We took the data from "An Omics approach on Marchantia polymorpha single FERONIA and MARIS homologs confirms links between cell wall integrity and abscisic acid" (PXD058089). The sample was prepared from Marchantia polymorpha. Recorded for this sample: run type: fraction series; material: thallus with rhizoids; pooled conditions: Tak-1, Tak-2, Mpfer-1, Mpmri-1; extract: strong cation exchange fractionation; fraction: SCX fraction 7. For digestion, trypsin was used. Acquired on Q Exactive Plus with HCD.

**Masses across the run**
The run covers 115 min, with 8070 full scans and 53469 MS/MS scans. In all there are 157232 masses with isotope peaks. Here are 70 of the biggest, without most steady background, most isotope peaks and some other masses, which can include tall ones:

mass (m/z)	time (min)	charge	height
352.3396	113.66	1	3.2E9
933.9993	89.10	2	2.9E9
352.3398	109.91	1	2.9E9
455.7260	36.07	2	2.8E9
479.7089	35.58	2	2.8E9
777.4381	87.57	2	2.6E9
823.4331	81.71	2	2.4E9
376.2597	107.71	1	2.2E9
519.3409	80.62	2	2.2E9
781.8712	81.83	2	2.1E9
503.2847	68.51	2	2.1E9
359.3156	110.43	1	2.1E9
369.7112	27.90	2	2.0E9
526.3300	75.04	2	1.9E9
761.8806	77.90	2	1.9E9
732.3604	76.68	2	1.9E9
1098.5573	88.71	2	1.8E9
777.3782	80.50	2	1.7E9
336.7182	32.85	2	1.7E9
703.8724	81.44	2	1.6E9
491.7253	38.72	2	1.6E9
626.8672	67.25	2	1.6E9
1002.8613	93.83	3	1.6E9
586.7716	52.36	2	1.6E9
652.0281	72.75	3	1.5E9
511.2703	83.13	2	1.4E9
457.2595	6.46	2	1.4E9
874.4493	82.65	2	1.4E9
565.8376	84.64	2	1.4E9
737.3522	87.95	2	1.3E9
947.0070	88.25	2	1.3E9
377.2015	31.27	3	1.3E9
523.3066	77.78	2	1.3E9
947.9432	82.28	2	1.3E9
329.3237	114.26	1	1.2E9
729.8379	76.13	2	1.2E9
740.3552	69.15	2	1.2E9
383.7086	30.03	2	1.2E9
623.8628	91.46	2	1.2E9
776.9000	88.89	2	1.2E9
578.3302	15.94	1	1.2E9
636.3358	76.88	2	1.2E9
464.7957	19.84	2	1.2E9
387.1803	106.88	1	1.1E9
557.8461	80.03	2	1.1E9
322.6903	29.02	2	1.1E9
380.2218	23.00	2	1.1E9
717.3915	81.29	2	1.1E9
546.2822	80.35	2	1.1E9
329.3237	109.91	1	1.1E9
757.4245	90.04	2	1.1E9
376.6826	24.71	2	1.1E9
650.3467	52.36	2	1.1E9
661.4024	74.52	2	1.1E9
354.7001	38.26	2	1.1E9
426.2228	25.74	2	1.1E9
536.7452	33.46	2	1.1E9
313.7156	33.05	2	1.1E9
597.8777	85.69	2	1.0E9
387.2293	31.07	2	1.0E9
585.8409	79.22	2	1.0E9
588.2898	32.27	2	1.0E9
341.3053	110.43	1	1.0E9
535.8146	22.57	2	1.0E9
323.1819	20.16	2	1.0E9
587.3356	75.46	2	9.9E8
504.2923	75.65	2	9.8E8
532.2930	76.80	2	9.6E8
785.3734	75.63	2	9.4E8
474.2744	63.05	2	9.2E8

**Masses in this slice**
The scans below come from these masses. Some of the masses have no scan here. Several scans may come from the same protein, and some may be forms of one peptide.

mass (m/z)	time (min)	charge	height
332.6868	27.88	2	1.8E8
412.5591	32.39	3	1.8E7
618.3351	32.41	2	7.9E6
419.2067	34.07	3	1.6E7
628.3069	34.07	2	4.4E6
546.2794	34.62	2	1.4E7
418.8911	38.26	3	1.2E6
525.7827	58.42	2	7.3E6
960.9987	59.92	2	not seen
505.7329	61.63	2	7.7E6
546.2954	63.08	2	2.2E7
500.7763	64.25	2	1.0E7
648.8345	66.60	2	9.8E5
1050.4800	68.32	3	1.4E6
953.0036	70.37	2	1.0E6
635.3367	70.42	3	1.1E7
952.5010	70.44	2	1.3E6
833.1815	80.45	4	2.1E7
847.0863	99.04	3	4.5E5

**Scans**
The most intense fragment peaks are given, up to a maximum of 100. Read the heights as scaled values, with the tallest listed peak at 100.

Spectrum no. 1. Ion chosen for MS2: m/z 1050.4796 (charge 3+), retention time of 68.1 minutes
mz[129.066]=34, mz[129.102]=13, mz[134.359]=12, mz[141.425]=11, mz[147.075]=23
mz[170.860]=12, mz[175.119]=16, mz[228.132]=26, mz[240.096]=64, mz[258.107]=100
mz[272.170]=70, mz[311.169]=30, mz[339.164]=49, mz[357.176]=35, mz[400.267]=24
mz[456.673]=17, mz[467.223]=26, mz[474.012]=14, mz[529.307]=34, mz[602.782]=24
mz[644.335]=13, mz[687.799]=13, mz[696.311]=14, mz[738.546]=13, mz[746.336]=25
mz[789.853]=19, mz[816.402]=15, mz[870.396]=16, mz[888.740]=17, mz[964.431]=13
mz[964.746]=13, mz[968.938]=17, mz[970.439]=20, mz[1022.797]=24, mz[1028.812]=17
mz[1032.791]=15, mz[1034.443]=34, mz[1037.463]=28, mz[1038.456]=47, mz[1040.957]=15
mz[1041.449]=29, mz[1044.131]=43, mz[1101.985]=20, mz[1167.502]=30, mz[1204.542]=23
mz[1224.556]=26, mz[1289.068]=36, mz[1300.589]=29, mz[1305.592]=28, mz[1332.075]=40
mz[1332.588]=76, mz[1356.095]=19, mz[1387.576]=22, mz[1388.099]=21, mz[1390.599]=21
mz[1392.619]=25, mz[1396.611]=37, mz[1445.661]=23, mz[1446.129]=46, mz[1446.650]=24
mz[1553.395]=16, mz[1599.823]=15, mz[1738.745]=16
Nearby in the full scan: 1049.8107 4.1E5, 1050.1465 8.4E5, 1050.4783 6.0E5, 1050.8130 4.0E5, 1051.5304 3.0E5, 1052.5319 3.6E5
Shortlist: no peptide assigned

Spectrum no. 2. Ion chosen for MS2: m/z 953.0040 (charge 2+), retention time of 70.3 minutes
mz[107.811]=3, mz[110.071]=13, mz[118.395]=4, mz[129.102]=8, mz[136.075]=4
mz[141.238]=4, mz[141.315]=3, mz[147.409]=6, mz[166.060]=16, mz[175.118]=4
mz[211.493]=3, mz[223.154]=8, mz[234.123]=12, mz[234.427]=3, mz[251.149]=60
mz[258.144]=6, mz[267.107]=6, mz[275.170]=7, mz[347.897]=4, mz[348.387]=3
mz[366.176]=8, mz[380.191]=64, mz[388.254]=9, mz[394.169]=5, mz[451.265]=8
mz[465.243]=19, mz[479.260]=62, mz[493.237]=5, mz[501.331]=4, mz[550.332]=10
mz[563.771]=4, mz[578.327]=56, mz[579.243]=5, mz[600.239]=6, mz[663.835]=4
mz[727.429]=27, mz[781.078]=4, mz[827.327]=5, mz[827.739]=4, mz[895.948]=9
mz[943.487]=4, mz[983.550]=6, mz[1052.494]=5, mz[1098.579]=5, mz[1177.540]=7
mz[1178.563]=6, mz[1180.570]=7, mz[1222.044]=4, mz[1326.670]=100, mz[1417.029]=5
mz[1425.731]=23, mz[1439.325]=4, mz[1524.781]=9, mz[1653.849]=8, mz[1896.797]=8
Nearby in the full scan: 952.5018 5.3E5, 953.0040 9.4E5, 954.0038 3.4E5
Shortlist:
- IHEVVPMDQQPELLQK picked at isotope +1 (confidence 0.99)
From: Signal recognition particle 54 kDa protein (AXG93_461s1210, A0A176VDV4)
Assignments:
275.170 → y2
388.254 → y3
501.331 → y4
727.429 → y6
983.550 → y8
1098.579 → y9
1326.670 → y11
663.835 → y11++
1425.731 → y12
1524.781 → y13
1653.849 → y14
895.948 → y15++
251.149 → b2
380.191 → b3
479.260 → b4
578.327 → b5
129.102 → y1-H2O
258.144 → y2-NH3
223.154 → a2
451.265 → a4
550.332 → a5
943.487 → precursor-H2O++
267.107 → HE internal
366.176 → HEV internal
465.243 → HEVV internal
600.239 → PMDQQ internal
110.071 → imm. H

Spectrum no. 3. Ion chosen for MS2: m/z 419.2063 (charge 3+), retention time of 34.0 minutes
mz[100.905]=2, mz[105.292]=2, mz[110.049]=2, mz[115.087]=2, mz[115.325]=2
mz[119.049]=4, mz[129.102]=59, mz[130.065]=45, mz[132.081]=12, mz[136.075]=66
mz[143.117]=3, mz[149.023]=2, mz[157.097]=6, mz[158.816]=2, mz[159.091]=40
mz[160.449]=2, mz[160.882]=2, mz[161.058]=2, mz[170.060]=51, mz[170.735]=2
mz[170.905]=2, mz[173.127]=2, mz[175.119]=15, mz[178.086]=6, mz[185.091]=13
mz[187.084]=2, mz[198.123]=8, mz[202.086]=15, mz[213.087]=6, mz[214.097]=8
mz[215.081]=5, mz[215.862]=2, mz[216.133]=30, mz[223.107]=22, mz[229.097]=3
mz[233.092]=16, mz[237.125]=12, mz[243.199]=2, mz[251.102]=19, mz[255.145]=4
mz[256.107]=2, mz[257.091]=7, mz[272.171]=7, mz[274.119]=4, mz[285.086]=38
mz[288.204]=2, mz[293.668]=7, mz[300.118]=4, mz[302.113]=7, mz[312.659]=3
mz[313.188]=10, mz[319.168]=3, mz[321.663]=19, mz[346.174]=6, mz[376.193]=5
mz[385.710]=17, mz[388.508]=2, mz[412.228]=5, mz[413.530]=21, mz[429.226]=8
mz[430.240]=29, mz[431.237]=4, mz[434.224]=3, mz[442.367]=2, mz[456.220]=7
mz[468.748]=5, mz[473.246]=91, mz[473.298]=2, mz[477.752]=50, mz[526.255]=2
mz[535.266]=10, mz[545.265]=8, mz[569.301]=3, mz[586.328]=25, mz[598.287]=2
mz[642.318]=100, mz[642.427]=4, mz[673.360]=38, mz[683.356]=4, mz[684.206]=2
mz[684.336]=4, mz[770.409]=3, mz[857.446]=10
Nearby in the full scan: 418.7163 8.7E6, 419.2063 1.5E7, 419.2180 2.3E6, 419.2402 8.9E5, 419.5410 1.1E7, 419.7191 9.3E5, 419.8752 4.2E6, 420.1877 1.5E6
Shortlist:
- WDPSKPDGTPR (confidence 0.99)
From: GDP-L-fucose synthase (MARPO_0064s0048, A0A2R6WRC1)
Assignments:
175.119 → y1
272.171 → y2
430.240 → y4
545.265 → y5
642.318 → y6
321.663 → y6++
770.409 → y7
385.710 → y7++
857.446 → y8
429.226 → y8++
477.752 → y9++
535.266 → y10++
302.113 → b2
255.145 → y2-NH3
412.228 → y4-H2O
312.659 → y6-H2O++
468.748 → y9-H2O++
526.255 → y10-H2O++
274.119 → a2
413.530 → precursor-NH3+++
300.118 → DPS internal
313.188 → PSK internal
159.091 → imm. W
Likely also present: YSLPNSR, charge 2, m/z 418.72; its peaks: b2 251.102, y3 376.193, y4 473.246, y5 586.328, y6 673.360

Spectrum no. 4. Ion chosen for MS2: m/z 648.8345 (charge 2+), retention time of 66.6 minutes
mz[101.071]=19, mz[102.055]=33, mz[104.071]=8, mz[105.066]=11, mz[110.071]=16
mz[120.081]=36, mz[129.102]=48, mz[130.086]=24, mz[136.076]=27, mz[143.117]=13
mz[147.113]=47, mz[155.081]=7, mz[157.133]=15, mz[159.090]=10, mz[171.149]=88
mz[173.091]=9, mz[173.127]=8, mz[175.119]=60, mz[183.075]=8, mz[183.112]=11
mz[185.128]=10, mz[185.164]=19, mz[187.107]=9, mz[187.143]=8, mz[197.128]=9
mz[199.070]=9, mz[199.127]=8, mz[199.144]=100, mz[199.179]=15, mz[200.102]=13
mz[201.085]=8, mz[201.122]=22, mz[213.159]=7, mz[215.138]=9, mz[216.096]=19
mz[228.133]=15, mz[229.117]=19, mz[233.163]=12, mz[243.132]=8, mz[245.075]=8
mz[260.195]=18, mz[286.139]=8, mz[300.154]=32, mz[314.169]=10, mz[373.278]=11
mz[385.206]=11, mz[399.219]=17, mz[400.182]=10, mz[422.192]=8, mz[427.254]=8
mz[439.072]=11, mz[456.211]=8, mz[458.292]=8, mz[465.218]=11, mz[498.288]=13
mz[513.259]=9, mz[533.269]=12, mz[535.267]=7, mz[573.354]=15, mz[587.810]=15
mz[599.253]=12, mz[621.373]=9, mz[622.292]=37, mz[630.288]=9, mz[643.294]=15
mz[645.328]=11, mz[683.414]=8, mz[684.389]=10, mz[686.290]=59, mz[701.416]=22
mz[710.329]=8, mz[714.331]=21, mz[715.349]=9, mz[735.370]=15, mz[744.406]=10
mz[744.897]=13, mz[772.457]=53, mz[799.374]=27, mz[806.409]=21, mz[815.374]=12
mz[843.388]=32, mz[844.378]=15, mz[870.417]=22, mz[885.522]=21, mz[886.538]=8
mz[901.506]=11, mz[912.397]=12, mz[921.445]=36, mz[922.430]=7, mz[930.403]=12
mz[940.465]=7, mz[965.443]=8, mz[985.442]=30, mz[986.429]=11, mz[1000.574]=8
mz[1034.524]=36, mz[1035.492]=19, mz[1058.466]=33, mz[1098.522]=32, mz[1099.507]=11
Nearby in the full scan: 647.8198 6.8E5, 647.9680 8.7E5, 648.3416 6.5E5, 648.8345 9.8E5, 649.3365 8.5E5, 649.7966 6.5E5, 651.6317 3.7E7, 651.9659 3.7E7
Shortlist:
- VVIDAISNYM[Oxidation]R (confidence 0.99)
From: WRC domain-containing protein (Mp_4g21870, A0AAF6BCF5)
Assignments:
175.119 → y1
599.253 → y4
686.290 → y5
799.374 → y6
870.417 → y7
985.442 → y8
1098.522 → y9
199.144 → b2
427.254 → b4
498.288 → b5
622.292 → y5-CH4SO
806.409 → y7-CH4SO
921.445 → y8-CH4SO
1034.524 → y9-CH4SO
171.149 → a2
300.154 → IDA internal
399.219 → VIDA internal
136.076 → imm. Y

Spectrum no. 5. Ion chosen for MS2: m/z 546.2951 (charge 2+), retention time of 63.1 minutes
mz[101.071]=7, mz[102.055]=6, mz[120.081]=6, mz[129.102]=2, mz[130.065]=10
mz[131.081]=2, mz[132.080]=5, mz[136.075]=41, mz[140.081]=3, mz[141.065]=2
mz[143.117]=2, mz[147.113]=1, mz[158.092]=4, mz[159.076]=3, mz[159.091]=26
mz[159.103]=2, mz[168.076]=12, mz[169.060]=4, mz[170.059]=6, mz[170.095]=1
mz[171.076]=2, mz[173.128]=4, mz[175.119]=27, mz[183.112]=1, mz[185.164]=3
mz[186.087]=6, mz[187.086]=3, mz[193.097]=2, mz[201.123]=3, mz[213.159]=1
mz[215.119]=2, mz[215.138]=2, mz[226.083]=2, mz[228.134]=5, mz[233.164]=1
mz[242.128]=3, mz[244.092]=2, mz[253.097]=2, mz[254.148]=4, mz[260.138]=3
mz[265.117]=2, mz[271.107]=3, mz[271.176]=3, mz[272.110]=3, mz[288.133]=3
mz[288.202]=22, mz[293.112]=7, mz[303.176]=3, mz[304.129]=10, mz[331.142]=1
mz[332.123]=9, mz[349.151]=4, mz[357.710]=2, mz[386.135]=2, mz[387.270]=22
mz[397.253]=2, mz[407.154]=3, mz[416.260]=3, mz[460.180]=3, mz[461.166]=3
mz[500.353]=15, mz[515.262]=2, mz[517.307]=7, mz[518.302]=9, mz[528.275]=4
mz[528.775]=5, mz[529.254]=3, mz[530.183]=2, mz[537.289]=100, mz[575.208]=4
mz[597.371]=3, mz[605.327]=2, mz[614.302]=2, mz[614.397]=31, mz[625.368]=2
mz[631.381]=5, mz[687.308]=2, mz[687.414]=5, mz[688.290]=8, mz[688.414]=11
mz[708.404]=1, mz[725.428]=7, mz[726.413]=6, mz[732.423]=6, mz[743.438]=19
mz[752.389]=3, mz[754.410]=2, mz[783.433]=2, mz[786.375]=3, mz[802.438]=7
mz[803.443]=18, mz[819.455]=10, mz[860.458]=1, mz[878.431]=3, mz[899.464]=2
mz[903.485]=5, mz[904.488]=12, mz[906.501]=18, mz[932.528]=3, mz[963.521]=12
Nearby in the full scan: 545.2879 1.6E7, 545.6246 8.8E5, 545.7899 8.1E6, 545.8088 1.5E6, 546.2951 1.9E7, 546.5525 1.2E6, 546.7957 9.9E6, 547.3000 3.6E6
Shortlist:
- QGYENLVLR (confidence 0.99)
From: GDP-L-fucose synthase (MARPO_0064s0048, A0A2R6WRC1)
Assignments:
175.119 → y1
288.202 → y2
387.270 → y3
500.353 → y4
614.397 → y5
743.438 → y6
906.501 → y7
963.521 → y8
186.087 → b2
349.151 → b3
271.176 → y2-NH3
597.371 → y5-NH3
725.428 → y6-H2O
726.413 → y6-NH3
168.076 → b2-H2O
169.060 → b2-NH3
331.142 → b3-H2O
332.123 → b3-NH3
460.180 → b4-H2O
461.166 → b4-NH3
575.208 → b5-NH3
687.308 → b6-H2O
688.290 → b6-NH3
786.375 → b7-H2O
899.464 → b8-H2O
101.071 → a1
158.092 → a2
537.289 → precursor-H2O++
185.164 → LV-CO internal
213.159 → LV internal
226.083 → EN-H2O internal
228.134 → NL internal
244.092 → EN internal
265.117 → YE-CO internal
293.112 → YE internal
407.154 → YEN internal
102.055 → imm. E
136.075 → imm. Y

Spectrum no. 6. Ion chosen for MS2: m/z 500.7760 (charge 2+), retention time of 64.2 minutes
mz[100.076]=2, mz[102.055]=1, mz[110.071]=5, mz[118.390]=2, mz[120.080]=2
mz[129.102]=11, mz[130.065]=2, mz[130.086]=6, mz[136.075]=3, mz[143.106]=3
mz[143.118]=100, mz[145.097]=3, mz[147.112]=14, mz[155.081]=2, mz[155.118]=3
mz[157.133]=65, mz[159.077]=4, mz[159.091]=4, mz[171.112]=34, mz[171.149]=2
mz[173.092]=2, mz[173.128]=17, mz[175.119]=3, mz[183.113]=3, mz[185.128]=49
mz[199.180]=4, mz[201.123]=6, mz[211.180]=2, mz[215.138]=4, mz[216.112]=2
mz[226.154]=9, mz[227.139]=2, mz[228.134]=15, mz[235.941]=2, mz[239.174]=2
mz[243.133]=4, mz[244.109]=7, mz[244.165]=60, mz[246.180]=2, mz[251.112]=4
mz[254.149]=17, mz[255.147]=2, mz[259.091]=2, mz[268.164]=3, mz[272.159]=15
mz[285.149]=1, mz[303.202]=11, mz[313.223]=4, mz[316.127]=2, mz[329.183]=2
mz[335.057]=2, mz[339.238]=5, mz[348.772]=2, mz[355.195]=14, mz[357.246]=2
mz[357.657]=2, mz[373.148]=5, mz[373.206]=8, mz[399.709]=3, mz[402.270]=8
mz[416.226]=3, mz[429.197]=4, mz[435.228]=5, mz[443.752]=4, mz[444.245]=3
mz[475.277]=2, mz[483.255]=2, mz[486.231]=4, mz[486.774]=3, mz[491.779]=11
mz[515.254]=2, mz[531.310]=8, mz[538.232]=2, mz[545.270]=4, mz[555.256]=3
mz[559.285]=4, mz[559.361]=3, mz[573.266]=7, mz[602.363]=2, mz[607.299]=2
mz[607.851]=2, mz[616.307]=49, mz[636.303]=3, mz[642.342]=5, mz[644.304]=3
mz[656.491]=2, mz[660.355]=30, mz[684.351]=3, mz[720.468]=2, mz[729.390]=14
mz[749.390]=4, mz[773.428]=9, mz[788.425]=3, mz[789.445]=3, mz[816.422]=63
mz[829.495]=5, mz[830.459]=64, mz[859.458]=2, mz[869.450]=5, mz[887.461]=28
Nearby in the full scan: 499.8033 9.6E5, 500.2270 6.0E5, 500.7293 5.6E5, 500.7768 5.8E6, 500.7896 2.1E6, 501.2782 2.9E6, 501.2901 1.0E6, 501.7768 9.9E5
Shortlist:
- LASLGWEPK (confidence 0.99)
From: GDP-L-fucose synthase (MARPO_0064s0048, A0A2R6WRC1)
Assignments:
147.112 → y1
244.165 → y2
373.206 → y3
559.285 → y4
616.307 → y5
729.390 → y6
816.422 → y7
887.461 → y8
185.128 → b2
272.159 → b3
129.102 → y1-H2O
130.086 → y1-NH3
226.154 → y2-H2O
227.139 → y2-NH3
355.195 → y3-H2O
399.709 → y7-H2O++
869.450 → y8-H2O
435.228 → y8-H2O++
254.149 → b3-H2O
157.133 → a2
159.077 → AS internal
173.128 → SL-CO internal
183.113 → SL-H2O internal
201.123 → SL internal
216.112 → GW-CO internal
244.109 → GW internal
316.127 → WE internal
329.183 → ASLG internal
373.148 → GWE internal
486.231 → LGWE internal
102.055 → imm. E
159.091 → imm. W
Likely also present: GLGLEEVGVK, charge 2, m/z 500.79; its peaks: b2 171.112, b3 228.134, y2 246.180, y3 303.202, y4 402.270, y5 531.310, y6 660.355, y8 830.459

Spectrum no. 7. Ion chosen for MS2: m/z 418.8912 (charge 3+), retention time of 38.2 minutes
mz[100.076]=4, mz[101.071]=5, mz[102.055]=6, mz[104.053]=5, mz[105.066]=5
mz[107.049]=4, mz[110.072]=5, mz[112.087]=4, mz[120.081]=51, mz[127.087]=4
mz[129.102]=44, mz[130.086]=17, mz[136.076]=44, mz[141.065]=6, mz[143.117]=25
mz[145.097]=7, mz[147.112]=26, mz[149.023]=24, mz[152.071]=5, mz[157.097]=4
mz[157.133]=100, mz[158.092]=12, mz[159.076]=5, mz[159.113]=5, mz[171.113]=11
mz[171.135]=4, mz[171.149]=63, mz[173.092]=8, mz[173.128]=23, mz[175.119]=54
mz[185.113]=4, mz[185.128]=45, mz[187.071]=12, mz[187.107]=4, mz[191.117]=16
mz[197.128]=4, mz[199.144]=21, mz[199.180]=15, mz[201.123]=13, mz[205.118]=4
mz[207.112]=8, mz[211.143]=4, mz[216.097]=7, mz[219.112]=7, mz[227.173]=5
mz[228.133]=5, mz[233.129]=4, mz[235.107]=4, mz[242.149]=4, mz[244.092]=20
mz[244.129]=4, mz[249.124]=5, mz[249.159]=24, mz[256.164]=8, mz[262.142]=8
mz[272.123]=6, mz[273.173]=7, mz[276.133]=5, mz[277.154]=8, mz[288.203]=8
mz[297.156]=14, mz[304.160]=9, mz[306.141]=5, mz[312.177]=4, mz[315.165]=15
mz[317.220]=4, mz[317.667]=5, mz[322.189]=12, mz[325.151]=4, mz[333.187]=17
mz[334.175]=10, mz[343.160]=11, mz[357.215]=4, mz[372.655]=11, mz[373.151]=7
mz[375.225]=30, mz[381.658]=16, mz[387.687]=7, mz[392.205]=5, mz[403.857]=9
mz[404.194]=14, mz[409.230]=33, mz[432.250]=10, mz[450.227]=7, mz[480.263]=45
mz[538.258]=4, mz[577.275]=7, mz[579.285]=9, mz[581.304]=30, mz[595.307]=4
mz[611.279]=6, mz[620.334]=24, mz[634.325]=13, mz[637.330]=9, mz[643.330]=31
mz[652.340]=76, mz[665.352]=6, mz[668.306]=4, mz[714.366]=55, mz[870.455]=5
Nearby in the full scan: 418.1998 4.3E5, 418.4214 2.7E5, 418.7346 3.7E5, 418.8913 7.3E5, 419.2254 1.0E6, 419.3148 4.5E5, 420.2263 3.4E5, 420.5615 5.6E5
Shortlist:
- VVADGVAYAPHR (confidence 0.99)
From: WRC domain-containing protein (Mp_4g21870, A0AAF6BCF5)
Assignments:
175.119 → y1
312.177 → y2
409.230 → y3
205.118 → y3++
480.263 → y4
643.330 → y5
714.366 → y6
870.455 → y8
199.144 → b2
158.092 → y1-NH3
392.205 → y3-NH3
171.149 → a2
228.133 → GVA internal
244.092 → ADG internal
272.123 → DGV internal
334.175 → VAY internal
343.160 → VADG internal
110.072 → imm. H
112.087 → imm. R-NH3
136.076 → imm. Y

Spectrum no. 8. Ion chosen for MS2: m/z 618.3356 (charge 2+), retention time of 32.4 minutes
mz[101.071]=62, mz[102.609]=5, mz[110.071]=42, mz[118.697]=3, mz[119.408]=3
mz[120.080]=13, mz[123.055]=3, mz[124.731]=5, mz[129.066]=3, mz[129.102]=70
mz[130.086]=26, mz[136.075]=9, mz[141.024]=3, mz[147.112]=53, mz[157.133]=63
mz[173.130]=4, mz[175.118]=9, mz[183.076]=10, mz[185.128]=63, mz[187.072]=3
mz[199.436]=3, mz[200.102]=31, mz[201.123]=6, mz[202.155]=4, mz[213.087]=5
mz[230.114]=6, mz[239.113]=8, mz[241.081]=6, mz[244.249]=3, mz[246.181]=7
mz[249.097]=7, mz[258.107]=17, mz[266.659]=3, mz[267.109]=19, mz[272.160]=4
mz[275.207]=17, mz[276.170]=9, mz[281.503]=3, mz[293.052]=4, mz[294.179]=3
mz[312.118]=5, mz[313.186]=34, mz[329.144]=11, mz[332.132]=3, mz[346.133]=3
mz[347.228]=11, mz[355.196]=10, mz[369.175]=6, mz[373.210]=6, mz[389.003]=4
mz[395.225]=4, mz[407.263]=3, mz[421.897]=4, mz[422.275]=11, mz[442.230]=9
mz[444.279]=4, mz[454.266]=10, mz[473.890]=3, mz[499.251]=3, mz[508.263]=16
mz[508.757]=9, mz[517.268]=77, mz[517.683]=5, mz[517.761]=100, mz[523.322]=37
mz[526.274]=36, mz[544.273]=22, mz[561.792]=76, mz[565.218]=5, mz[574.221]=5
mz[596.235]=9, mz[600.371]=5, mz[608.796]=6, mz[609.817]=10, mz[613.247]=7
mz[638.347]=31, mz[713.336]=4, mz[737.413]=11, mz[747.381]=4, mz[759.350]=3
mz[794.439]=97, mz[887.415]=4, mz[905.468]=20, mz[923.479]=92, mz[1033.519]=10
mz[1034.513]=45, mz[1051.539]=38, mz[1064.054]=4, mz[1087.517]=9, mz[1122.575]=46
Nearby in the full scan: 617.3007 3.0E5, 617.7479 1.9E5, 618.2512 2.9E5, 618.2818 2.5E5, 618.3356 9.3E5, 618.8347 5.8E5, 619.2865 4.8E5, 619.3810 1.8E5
Shortlist:
- IAQEGVDTFKK (confidence 0.99)
From: Signal recognition particle 54 kDa protein (AXG93_461s1210, A0A176VDV4)
Assignments:
147.112 → y1
275.207 → y2
422.275 → y3
523.322 → y4
638.347 → y5
737.413 → y6
794.439 → y7
923.479 → y8
1051.539 → y9
526.274 → y9++
1122.575 → y10
561.792 → y10++
185.128 → b2
313.186 → b3
442.230 → b4
499.251 → b5
129.102 → y1-H2O
130.086 → y1-NH3
905.468 → y8-H2O
1033.519 → y9-H2O
1034.513 → y9-NH3
517.268 → y9-H2O++
517.761 → y9-NH3++
157.133 → a2
609.817 → precursor-NH3++
187.072 → EG internal
200.102 → AQ internal
230.114 → QE-CO internal
258.107 → QE internal
276.170 → FK internal
329.144 → AQE internal
101.071 → imm. Q
120.080 → imm. F

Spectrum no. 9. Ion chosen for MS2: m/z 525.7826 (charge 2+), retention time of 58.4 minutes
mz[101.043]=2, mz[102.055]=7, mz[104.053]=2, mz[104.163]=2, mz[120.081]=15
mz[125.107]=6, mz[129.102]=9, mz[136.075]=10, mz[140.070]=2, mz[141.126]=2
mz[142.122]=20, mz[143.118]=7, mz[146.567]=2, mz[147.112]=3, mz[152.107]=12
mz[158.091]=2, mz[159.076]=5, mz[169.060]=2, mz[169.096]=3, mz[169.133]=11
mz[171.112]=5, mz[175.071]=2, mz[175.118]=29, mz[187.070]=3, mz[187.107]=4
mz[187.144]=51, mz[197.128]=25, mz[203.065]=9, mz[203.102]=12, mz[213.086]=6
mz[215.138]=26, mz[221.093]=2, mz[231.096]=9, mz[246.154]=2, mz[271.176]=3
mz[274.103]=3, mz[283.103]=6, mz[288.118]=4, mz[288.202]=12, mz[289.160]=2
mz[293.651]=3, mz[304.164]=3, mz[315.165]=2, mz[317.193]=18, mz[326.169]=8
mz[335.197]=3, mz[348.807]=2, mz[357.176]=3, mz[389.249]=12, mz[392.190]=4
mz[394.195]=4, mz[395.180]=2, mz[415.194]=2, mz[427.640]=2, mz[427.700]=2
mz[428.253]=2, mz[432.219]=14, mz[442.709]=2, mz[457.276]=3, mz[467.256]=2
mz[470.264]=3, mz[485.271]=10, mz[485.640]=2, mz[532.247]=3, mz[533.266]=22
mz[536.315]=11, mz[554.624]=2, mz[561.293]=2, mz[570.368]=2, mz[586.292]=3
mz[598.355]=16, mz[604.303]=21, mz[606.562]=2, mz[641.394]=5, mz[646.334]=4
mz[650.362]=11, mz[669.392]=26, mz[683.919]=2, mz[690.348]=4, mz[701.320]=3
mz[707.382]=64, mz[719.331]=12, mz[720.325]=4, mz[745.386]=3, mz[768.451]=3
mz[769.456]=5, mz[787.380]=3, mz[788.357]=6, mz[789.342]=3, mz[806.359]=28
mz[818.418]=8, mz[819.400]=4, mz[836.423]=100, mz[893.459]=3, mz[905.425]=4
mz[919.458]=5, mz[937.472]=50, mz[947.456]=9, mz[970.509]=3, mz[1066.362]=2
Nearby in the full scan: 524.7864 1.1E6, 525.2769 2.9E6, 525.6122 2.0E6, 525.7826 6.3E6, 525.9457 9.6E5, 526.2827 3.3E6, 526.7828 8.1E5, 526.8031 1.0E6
Shortlist:
- LTEGNFTLR (confidence 0.99)
From: Signal recognition particle 54 kDa protein (AXG93_461s1210, A0A176VDV4)
Assignments:
175.118 → y1
288.202 → y2
389.249 → y3
536.315 → y4
650.362 → y5
707.382 → y6
836.423 → y7
937.472 → y8
215.138 → b2
158.091 → y1-NH3
271.176 → y2-NH3
690.348 → y6-NH3
818.418 → y7-H2O
819.400 → y7-NH3
919.458 → y8-H2O
197.128 → b2-H2O
326.169 → b3-H2O
187.144 → a2
159.076 → EG-CO internal
169.060 → EG-H2O internal
187.070 → EG internal
203.102 → TE-CO internal
213.086 → TE-H2O internal
231.096 → TE internal
288.118 → TEG internal
102.055 → imm. E
120.081 → imm. F
Likely also present: KADIGIAVSDATDAAR, charge 3, m/z 525.28; its peaks: y2 246.154, b3 315.165, y3 317.193, y4 432.219, b5 485.271, y5 533.266, b6 598.355, y6 604.303, b7 669.392, y7 719.331, y8 806.359, y9 905.425

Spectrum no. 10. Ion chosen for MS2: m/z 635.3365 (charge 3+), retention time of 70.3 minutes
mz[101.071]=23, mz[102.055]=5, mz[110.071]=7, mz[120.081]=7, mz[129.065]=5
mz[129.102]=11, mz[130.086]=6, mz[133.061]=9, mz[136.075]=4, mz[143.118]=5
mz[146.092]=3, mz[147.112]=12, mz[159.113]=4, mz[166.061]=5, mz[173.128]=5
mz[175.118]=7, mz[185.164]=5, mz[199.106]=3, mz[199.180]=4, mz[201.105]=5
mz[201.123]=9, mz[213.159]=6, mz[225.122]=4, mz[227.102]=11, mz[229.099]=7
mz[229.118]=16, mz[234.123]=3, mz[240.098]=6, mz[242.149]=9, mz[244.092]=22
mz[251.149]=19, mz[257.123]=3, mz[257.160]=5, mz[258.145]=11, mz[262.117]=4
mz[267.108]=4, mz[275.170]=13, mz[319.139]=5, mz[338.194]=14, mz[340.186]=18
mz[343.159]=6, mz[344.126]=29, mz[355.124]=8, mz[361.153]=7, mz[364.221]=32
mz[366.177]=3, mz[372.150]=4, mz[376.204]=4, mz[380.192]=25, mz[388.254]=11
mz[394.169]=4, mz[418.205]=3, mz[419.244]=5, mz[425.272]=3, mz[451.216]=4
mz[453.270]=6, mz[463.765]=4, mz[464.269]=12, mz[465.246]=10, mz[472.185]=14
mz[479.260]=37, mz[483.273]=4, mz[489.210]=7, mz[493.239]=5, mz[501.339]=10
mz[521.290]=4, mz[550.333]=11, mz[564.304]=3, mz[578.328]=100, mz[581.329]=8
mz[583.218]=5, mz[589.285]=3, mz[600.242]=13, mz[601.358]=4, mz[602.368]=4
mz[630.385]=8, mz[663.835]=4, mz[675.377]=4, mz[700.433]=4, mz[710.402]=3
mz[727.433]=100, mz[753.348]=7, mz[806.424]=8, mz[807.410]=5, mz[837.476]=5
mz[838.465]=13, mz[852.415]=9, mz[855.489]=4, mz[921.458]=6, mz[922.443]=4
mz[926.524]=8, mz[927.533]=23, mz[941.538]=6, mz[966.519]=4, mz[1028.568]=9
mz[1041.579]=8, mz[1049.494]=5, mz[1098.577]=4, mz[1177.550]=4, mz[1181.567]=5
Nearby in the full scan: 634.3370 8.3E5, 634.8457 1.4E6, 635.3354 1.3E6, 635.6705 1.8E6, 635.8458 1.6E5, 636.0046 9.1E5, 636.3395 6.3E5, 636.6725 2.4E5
Shortlist:
- IHEVVPMDQQPELLQK (confidence 0.99)
From: Signal recognition particle 54 kDa protein (AXG93_461s1210, A0A176VDV4)
Assignments:
147.112 → y1
275.170 → y2
388.254 → y3
501.339 → y4
630.385 → y5
727.433 → y6
364.221 → y6++
855.489 → y7
1098.577 → y9
663.835 → y11++
251.149 → b2
380.192 → b3
479.260 → b4
578.328 → b5
675.377 → b6
338.194 → b6++
806.424 → b7
589.285 → b10++
129.102 → y1-H2O
130.086 → y1-NH3
257.160 → y2-H2O
258.145 → y2-NH3
710.402 → y6-NH3
837.476 → y7-H2O
838.465 → y7-NH3
419.244 → y7-H2O++
966.519 → y8-NH3
483.273 → y8-H2O++
550.333 → a5
199.106 → PE-CO internal
201.105 → PM-CO internal
201.123 → EV-CO internal
227.102 → PE internal
229.099 → PM internal
229.118 → EV internal
242.149 → LQ internal
244.092 → DQ internal
257.123 → QQ internal
267.108 → HE internal
340.186 → PEL internal
344.126 → PMD internal
366.177 → HEV internal
372.150 → DQQ internal
453.270 → PELL internal
465.246 → HEVV internal
472.185 → PMDQ internal
581.329 → PELLQ internal
600.242 → PMDQQ internal
101.071 → imm. Q
102.055 → imm. E
110.071 → imm. H

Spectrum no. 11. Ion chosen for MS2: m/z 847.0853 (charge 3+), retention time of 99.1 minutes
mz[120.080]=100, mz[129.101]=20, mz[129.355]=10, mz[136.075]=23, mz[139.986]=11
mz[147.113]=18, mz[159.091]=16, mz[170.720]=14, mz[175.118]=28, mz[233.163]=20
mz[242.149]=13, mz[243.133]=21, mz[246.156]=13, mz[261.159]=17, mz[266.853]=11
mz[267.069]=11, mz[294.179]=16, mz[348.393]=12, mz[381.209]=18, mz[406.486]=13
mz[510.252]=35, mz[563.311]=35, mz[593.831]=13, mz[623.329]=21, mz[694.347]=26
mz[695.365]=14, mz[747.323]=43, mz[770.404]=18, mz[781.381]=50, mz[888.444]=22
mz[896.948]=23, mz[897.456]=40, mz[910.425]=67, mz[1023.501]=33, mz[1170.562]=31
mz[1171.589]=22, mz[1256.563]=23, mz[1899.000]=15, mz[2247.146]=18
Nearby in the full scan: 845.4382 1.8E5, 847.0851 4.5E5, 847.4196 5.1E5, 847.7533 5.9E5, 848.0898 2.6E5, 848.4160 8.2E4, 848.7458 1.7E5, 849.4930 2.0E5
Shortlist:
- AFN[Deamidated]GDLQPPVSEIFLESMTSSLR (confidence 0.80)
- AFNGDLQ[Deamidated]PPVSEIFLESMTSSLR (confidence 0.05)
From: WRC domain-containing protein (Mp_4g21870, A0AAF6BCF5)
Assignments (best match):
175.118 → y1
563.311 → y5
694.347 → y6
781.381 → y7
910.425 → y8
1023.501 → y9
1170.562 → y10
896.948 → y16++
747.323 → b7
1256.563 → b12
888.444 → y16-NH3++
233.163 → IF-CO internal
242.149 → LQ internal
243.133 → EI internal
261.159 → IF internal
294.179 → PPV internal
381.209 → PPVS internal
510.252 → PPVSE internal
623.329 → PPVSEI internal
120.080 → imm. F
897.456 → y16++ iso1

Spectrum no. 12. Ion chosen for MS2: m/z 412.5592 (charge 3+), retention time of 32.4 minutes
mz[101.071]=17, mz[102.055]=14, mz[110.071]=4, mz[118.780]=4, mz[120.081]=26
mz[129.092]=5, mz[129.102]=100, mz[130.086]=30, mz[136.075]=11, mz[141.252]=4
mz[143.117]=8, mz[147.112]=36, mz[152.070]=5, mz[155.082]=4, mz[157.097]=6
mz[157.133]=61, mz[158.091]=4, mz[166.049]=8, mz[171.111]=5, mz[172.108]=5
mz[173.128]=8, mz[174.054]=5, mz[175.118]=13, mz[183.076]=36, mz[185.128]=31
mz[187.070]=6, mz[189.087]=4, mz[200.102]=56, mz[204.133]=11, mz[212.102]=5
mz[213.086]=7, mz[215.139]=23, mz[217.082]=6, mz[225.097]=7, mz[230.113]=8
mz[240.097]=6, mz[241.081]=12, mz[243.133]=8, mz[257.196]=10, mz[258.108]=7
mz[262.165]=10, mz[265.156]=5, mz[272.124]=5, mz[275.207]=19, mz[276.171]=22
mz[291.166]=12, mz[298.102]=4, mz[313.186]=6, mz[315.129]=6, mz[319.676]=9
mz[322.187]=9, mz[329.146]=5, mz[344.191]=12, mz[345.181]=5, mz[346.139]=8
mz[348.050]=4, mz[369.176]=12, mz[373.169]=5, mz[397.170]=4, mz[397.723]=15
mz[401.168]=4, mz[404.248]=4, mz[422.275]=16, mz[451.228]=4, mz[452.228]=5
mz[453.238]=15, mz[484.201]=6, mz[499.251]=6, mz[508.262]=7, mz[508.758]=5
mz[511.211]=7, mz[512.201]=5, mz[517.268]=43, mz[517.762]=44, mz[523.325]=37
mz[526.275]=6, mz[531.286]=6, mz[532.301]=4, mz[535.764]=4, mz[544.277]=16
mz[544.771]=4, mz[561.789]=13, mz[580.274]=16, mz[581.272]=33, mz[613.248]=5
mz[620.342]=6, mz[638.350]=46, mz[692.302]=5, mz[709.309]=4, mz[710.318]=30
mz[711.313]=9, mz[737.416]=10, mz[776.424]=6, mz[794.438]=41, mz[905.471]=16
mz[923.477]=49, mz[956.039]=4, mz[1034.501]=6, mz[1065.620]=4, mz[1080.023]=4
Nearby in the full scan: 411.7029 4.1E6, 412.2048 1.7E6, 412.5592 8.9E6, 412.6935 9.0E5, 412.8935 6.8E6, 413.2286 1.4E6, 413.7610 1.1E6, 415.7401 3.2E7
Same neutral mass as scan 8, at another charge and at about the same time. The peaks in common include that scan's y3, y4, y5, y6, y7, y8, y9++ and y10++.
Shortlist:
- IAQEGVDTFKK (confidence 0.99)
From: Signal recognition particle 54 kDa protein (AXG93_461s1210, A0A176VDV4)
Assignments:
147.112 → y1
275.207 → y2
422.275 → y3
523.325 → y4
262.165 → y4++
638.350 → y5
319.676 → y5++
737.416 → y6
794.438 → y7
397.723 → y7++
923.477 → y8
526.275 → y9++
561.789 → y10++
185.128 → b2
313.186 → b3
499.251 → b5
129.102 → y1-H2O
130.086 → y1-NH3
257.196 → y2-H2O
620.342 → y5-H2O
776.424 → y7-H2O
905.471 → y8-H2O
453.238 → y8-H2O++
1034.501 → y9-NH3
517.268 → y9-H2O++
517.762 → y9-NH3++
157.133 → a2
157.097 → GV internal
172.108 → AQ-CO internal
187.070 → EG internal
189.087 → DT-CO internal
200.102 → AQ internal
217.082 → DT internal
230.113 → QE-CO internal
240.097 → QE-H2O internal
258.108 → QE internal
272.124 → GVD internal
276.171 → FK internal
315.129 → QEG internal
329.146 → AQE internal
373.169 → GVDT internal
401.168 → EGVD internal
101.071 → imm. Q
102.055 → imm. E
120.081 → imm. F

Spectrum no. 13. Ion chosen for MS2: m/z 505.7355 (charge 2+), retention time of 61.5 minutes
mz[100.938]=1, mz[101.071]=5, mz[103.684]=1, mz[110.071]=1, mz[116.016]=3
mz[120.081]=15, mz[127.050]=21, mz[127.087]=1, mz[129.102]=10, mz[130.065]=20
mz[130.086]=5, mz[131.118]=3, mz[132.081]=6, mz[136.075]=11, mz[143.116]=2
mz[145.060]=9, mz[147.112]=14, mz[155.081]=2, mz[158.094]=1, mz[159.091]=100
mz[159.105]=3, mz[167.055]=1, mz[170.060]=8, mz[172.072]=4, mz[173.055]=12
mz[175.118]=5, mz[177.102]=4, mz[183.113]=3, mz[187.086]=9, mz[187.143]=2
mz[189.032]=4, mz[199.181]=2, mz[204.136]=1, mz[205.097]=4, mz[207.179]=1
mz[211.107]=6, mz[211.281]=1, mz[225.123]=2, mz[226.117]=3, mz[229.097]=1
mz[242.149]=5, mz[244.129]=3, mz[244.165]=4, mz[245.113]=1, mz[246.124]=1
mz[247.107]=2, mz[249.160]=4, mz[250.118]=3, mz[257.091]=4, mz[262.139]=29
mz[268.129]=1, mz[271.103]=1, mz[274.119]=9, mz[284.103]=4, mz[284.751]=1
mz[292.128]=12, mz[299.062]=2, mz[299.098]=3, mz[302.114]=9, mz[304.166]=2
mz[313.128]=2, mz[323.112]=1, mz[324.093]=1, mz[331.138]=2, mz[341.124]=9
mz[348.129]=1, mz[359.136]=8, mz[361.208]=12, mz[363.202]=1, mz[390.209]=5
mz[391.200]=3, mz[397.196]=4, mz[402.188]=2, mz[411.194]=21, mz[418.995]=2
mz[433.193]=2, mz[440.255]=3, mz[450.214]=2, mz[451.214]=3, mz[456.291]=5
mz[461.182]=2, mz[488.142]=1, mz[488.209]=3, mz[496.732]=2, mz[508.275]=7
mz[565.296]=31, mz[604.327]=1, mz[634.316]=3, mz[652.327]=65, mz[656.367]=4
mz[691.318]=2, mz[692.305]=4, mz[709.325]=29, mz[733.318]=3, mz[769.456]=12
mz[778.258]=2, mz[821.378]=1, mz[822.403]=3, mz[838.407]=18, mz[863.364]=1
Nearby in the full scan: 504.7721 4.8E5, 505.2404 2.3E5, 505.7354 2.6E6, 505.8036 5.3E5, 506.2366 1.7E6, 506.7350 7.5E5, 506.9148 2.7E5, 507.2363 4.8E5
Shortlist:
- GDWSGFVDK (confidence 0.90)
From: Signal recognition particle 54 kDa protein (AXG93_461s1210, A0A176VDV4)
Assignments:
147.112 → y1
262.139 → y2
361.208 → y3
508.275 → y4
565.296 → y5
652.327 → y6
838.407 → y7
173.055 → b2
359.136 → b3
129.102 → y1-H2O
130.086 → y1-NH3
244.129 → y2-H2O
245.113 → y2-NH3
634.316 → y6-H2O
821.378 → y7-NH3
411.194 → y7-NH3++
341.124 → b3-H2O
145.060 → a2
331.138 → a3
177.102 → GF-CO internal
205.097 → GF internal
246.124 → WS-CO internal
274.119 → WS internal
292.128 → SGF internal
302.114 → DW internal
304.166 → GFV internal
391.200 → SGFV internal
120.081 → imm. F
159.091 → imm. W

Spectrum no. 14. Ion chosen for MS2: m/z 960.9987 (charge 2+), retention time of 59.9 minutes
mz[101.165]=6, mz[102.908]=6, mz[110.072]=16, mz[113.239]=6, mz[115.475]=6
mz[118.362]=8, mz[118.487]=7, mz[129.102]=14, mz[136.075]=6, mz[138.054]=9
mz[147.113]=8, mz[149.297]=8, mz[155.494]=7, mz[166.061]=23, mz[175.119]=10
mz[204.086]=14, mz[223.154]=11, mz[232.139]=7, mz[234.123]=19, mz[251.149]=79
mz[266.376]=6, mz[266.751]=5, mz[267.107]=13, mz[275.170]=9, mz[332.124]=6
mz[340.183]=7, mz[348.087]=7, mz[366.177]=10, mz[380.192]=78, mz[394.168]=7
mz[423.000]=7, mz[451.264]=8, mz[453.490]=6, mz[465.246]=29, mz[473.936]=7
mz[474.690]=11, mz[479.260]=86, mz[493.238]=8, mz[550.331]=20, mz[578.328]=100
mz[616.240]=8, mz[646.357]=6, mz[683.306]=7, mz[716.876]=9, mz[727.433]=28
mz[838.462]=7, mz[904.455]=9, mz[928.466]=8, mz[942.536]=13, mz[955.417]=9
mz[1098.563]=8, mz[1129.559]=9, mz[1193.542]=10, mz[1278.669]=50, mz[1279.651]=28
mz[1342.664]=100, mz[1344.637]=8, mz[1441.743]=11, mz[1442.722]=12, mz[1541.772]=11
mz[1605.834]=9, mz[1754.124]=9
Shortlist:
- IHEVVPM[Oxidation]DQQPELLQK picked at isotope +1 (confidence 0.98)
From: Signal recognition particle 54 kDa protein (AXG93_461s1210, A0A176VDV4)
Assignments:
147.113 → y1
275.170 → y2
727.433 → y6
1342.664 → y11
1441.743 → y12
251.149 → b2
380.192 → b3
479.260 → b4
578.328 → b5
129.102 → y1-H2O
838.462 → y7-NH3
1278.669 → y11-CH4SO
1605.834 → y14-CH4SO
1129.559 → b10-CH4SO
223.154 → a2
451.264 → a4
550.331 → a5
267.107 → HE internal
340.183 → PEL internal
366.177 → HEV internal
465.246 → HEVV internal
616.240 → PM[Oxidation]DQQ internal
110.072 → imm. H

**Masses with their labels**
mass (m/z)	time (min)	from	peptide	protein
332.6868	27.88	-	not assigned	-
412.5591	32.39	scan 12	IAQEGVDTFKK	Signal recognition particle 54 kDa protein (A0A176VDV4)
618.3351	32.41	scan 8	IAQEGVDTFKK	Signal recognition particle 54 kDa protein (A0A176VDV4)
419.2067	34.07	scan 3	WDPSKPDGTPR	GDP-L-fucose synthase (A0A2R6WRC1)
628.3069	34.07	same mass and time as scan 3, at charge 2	WDPSKPDGTPR	GDP-L-fucose synthase (A0A2R6WRC1)
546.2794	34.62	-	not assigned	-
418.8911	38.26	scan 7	VVADGVAYAPHR	WRC domain-containing protein (A0AAF6BCF5)
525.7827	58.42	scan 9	LTEGNFTLR	Signal recognition particle 54 kDa protein (A0A176VDV4)
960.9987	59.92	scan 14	IHEVVPM[Oxidation]DQQPELLQK picked at isotope +1	Signal recognition particle 54 kDa protein (A0A176VDV4)
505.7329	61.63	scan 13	GDWSGFVDK	Signal recognition particle 54 kDa protein (A0A176VDV4)
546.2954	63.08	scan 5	QGYENLVLR	GDP-L-fucose synthase (A0A2R6WRC1)
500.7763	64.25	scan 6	LASLGWEPK	GDP-L-fucose synthase (A0A2R6WRC1)
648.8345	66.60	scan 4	VVIDAISNYM[Oxidation]R	WRC domain-containing protein (A0AAF6BCF5)
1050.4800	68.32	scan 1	not assigned	-
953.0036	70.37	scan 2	IHEVVPMDQQPELLQK picked at isotope +1	Signal recognition particle 54 kDa protein (A0A176VDV4)
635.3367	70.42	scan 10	IHEVVPMDQQPELLQK	Signal recognition particle 54 kDa protein (A0A176VDV4)
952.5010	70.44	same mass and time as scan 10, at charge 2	IHEVVPMDQQPELLQK	Signal recognition particle 54 kDa protein (A0A176VDV4)
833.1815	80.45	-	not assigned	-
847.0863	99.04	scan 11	AFN[Deamidated]GDLQPPVSEIFLESMTSSLR (uncertain)	WRC domain-containing protein (A0AAF6BCF5)

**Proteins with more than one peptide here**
- Scans 2, 8, 9, 10, 12, 13 and 14: 4 peptides of Signal recognition particle 54 kDa protein (AXG93_461s1210, A0A176VDV4). These scans cover residues 171-181 and 298-331 of its 495 residues.
- Scans 3, 5 and 6: 3 peptides of GDP-L-fucose synthase (MARPO_0064s0048, A0A2R6WRC1). These scans cover residues 27-35, 264-274 and 282-290 of its 315 residues.
- Scans 4, 7 and 11: 3 peptides of WRC domain-containing protein (Mp_4g21870, A0AAF6BCF5). These scans cover residues 172-182, 333-344 and 501-523 of its 676 residues.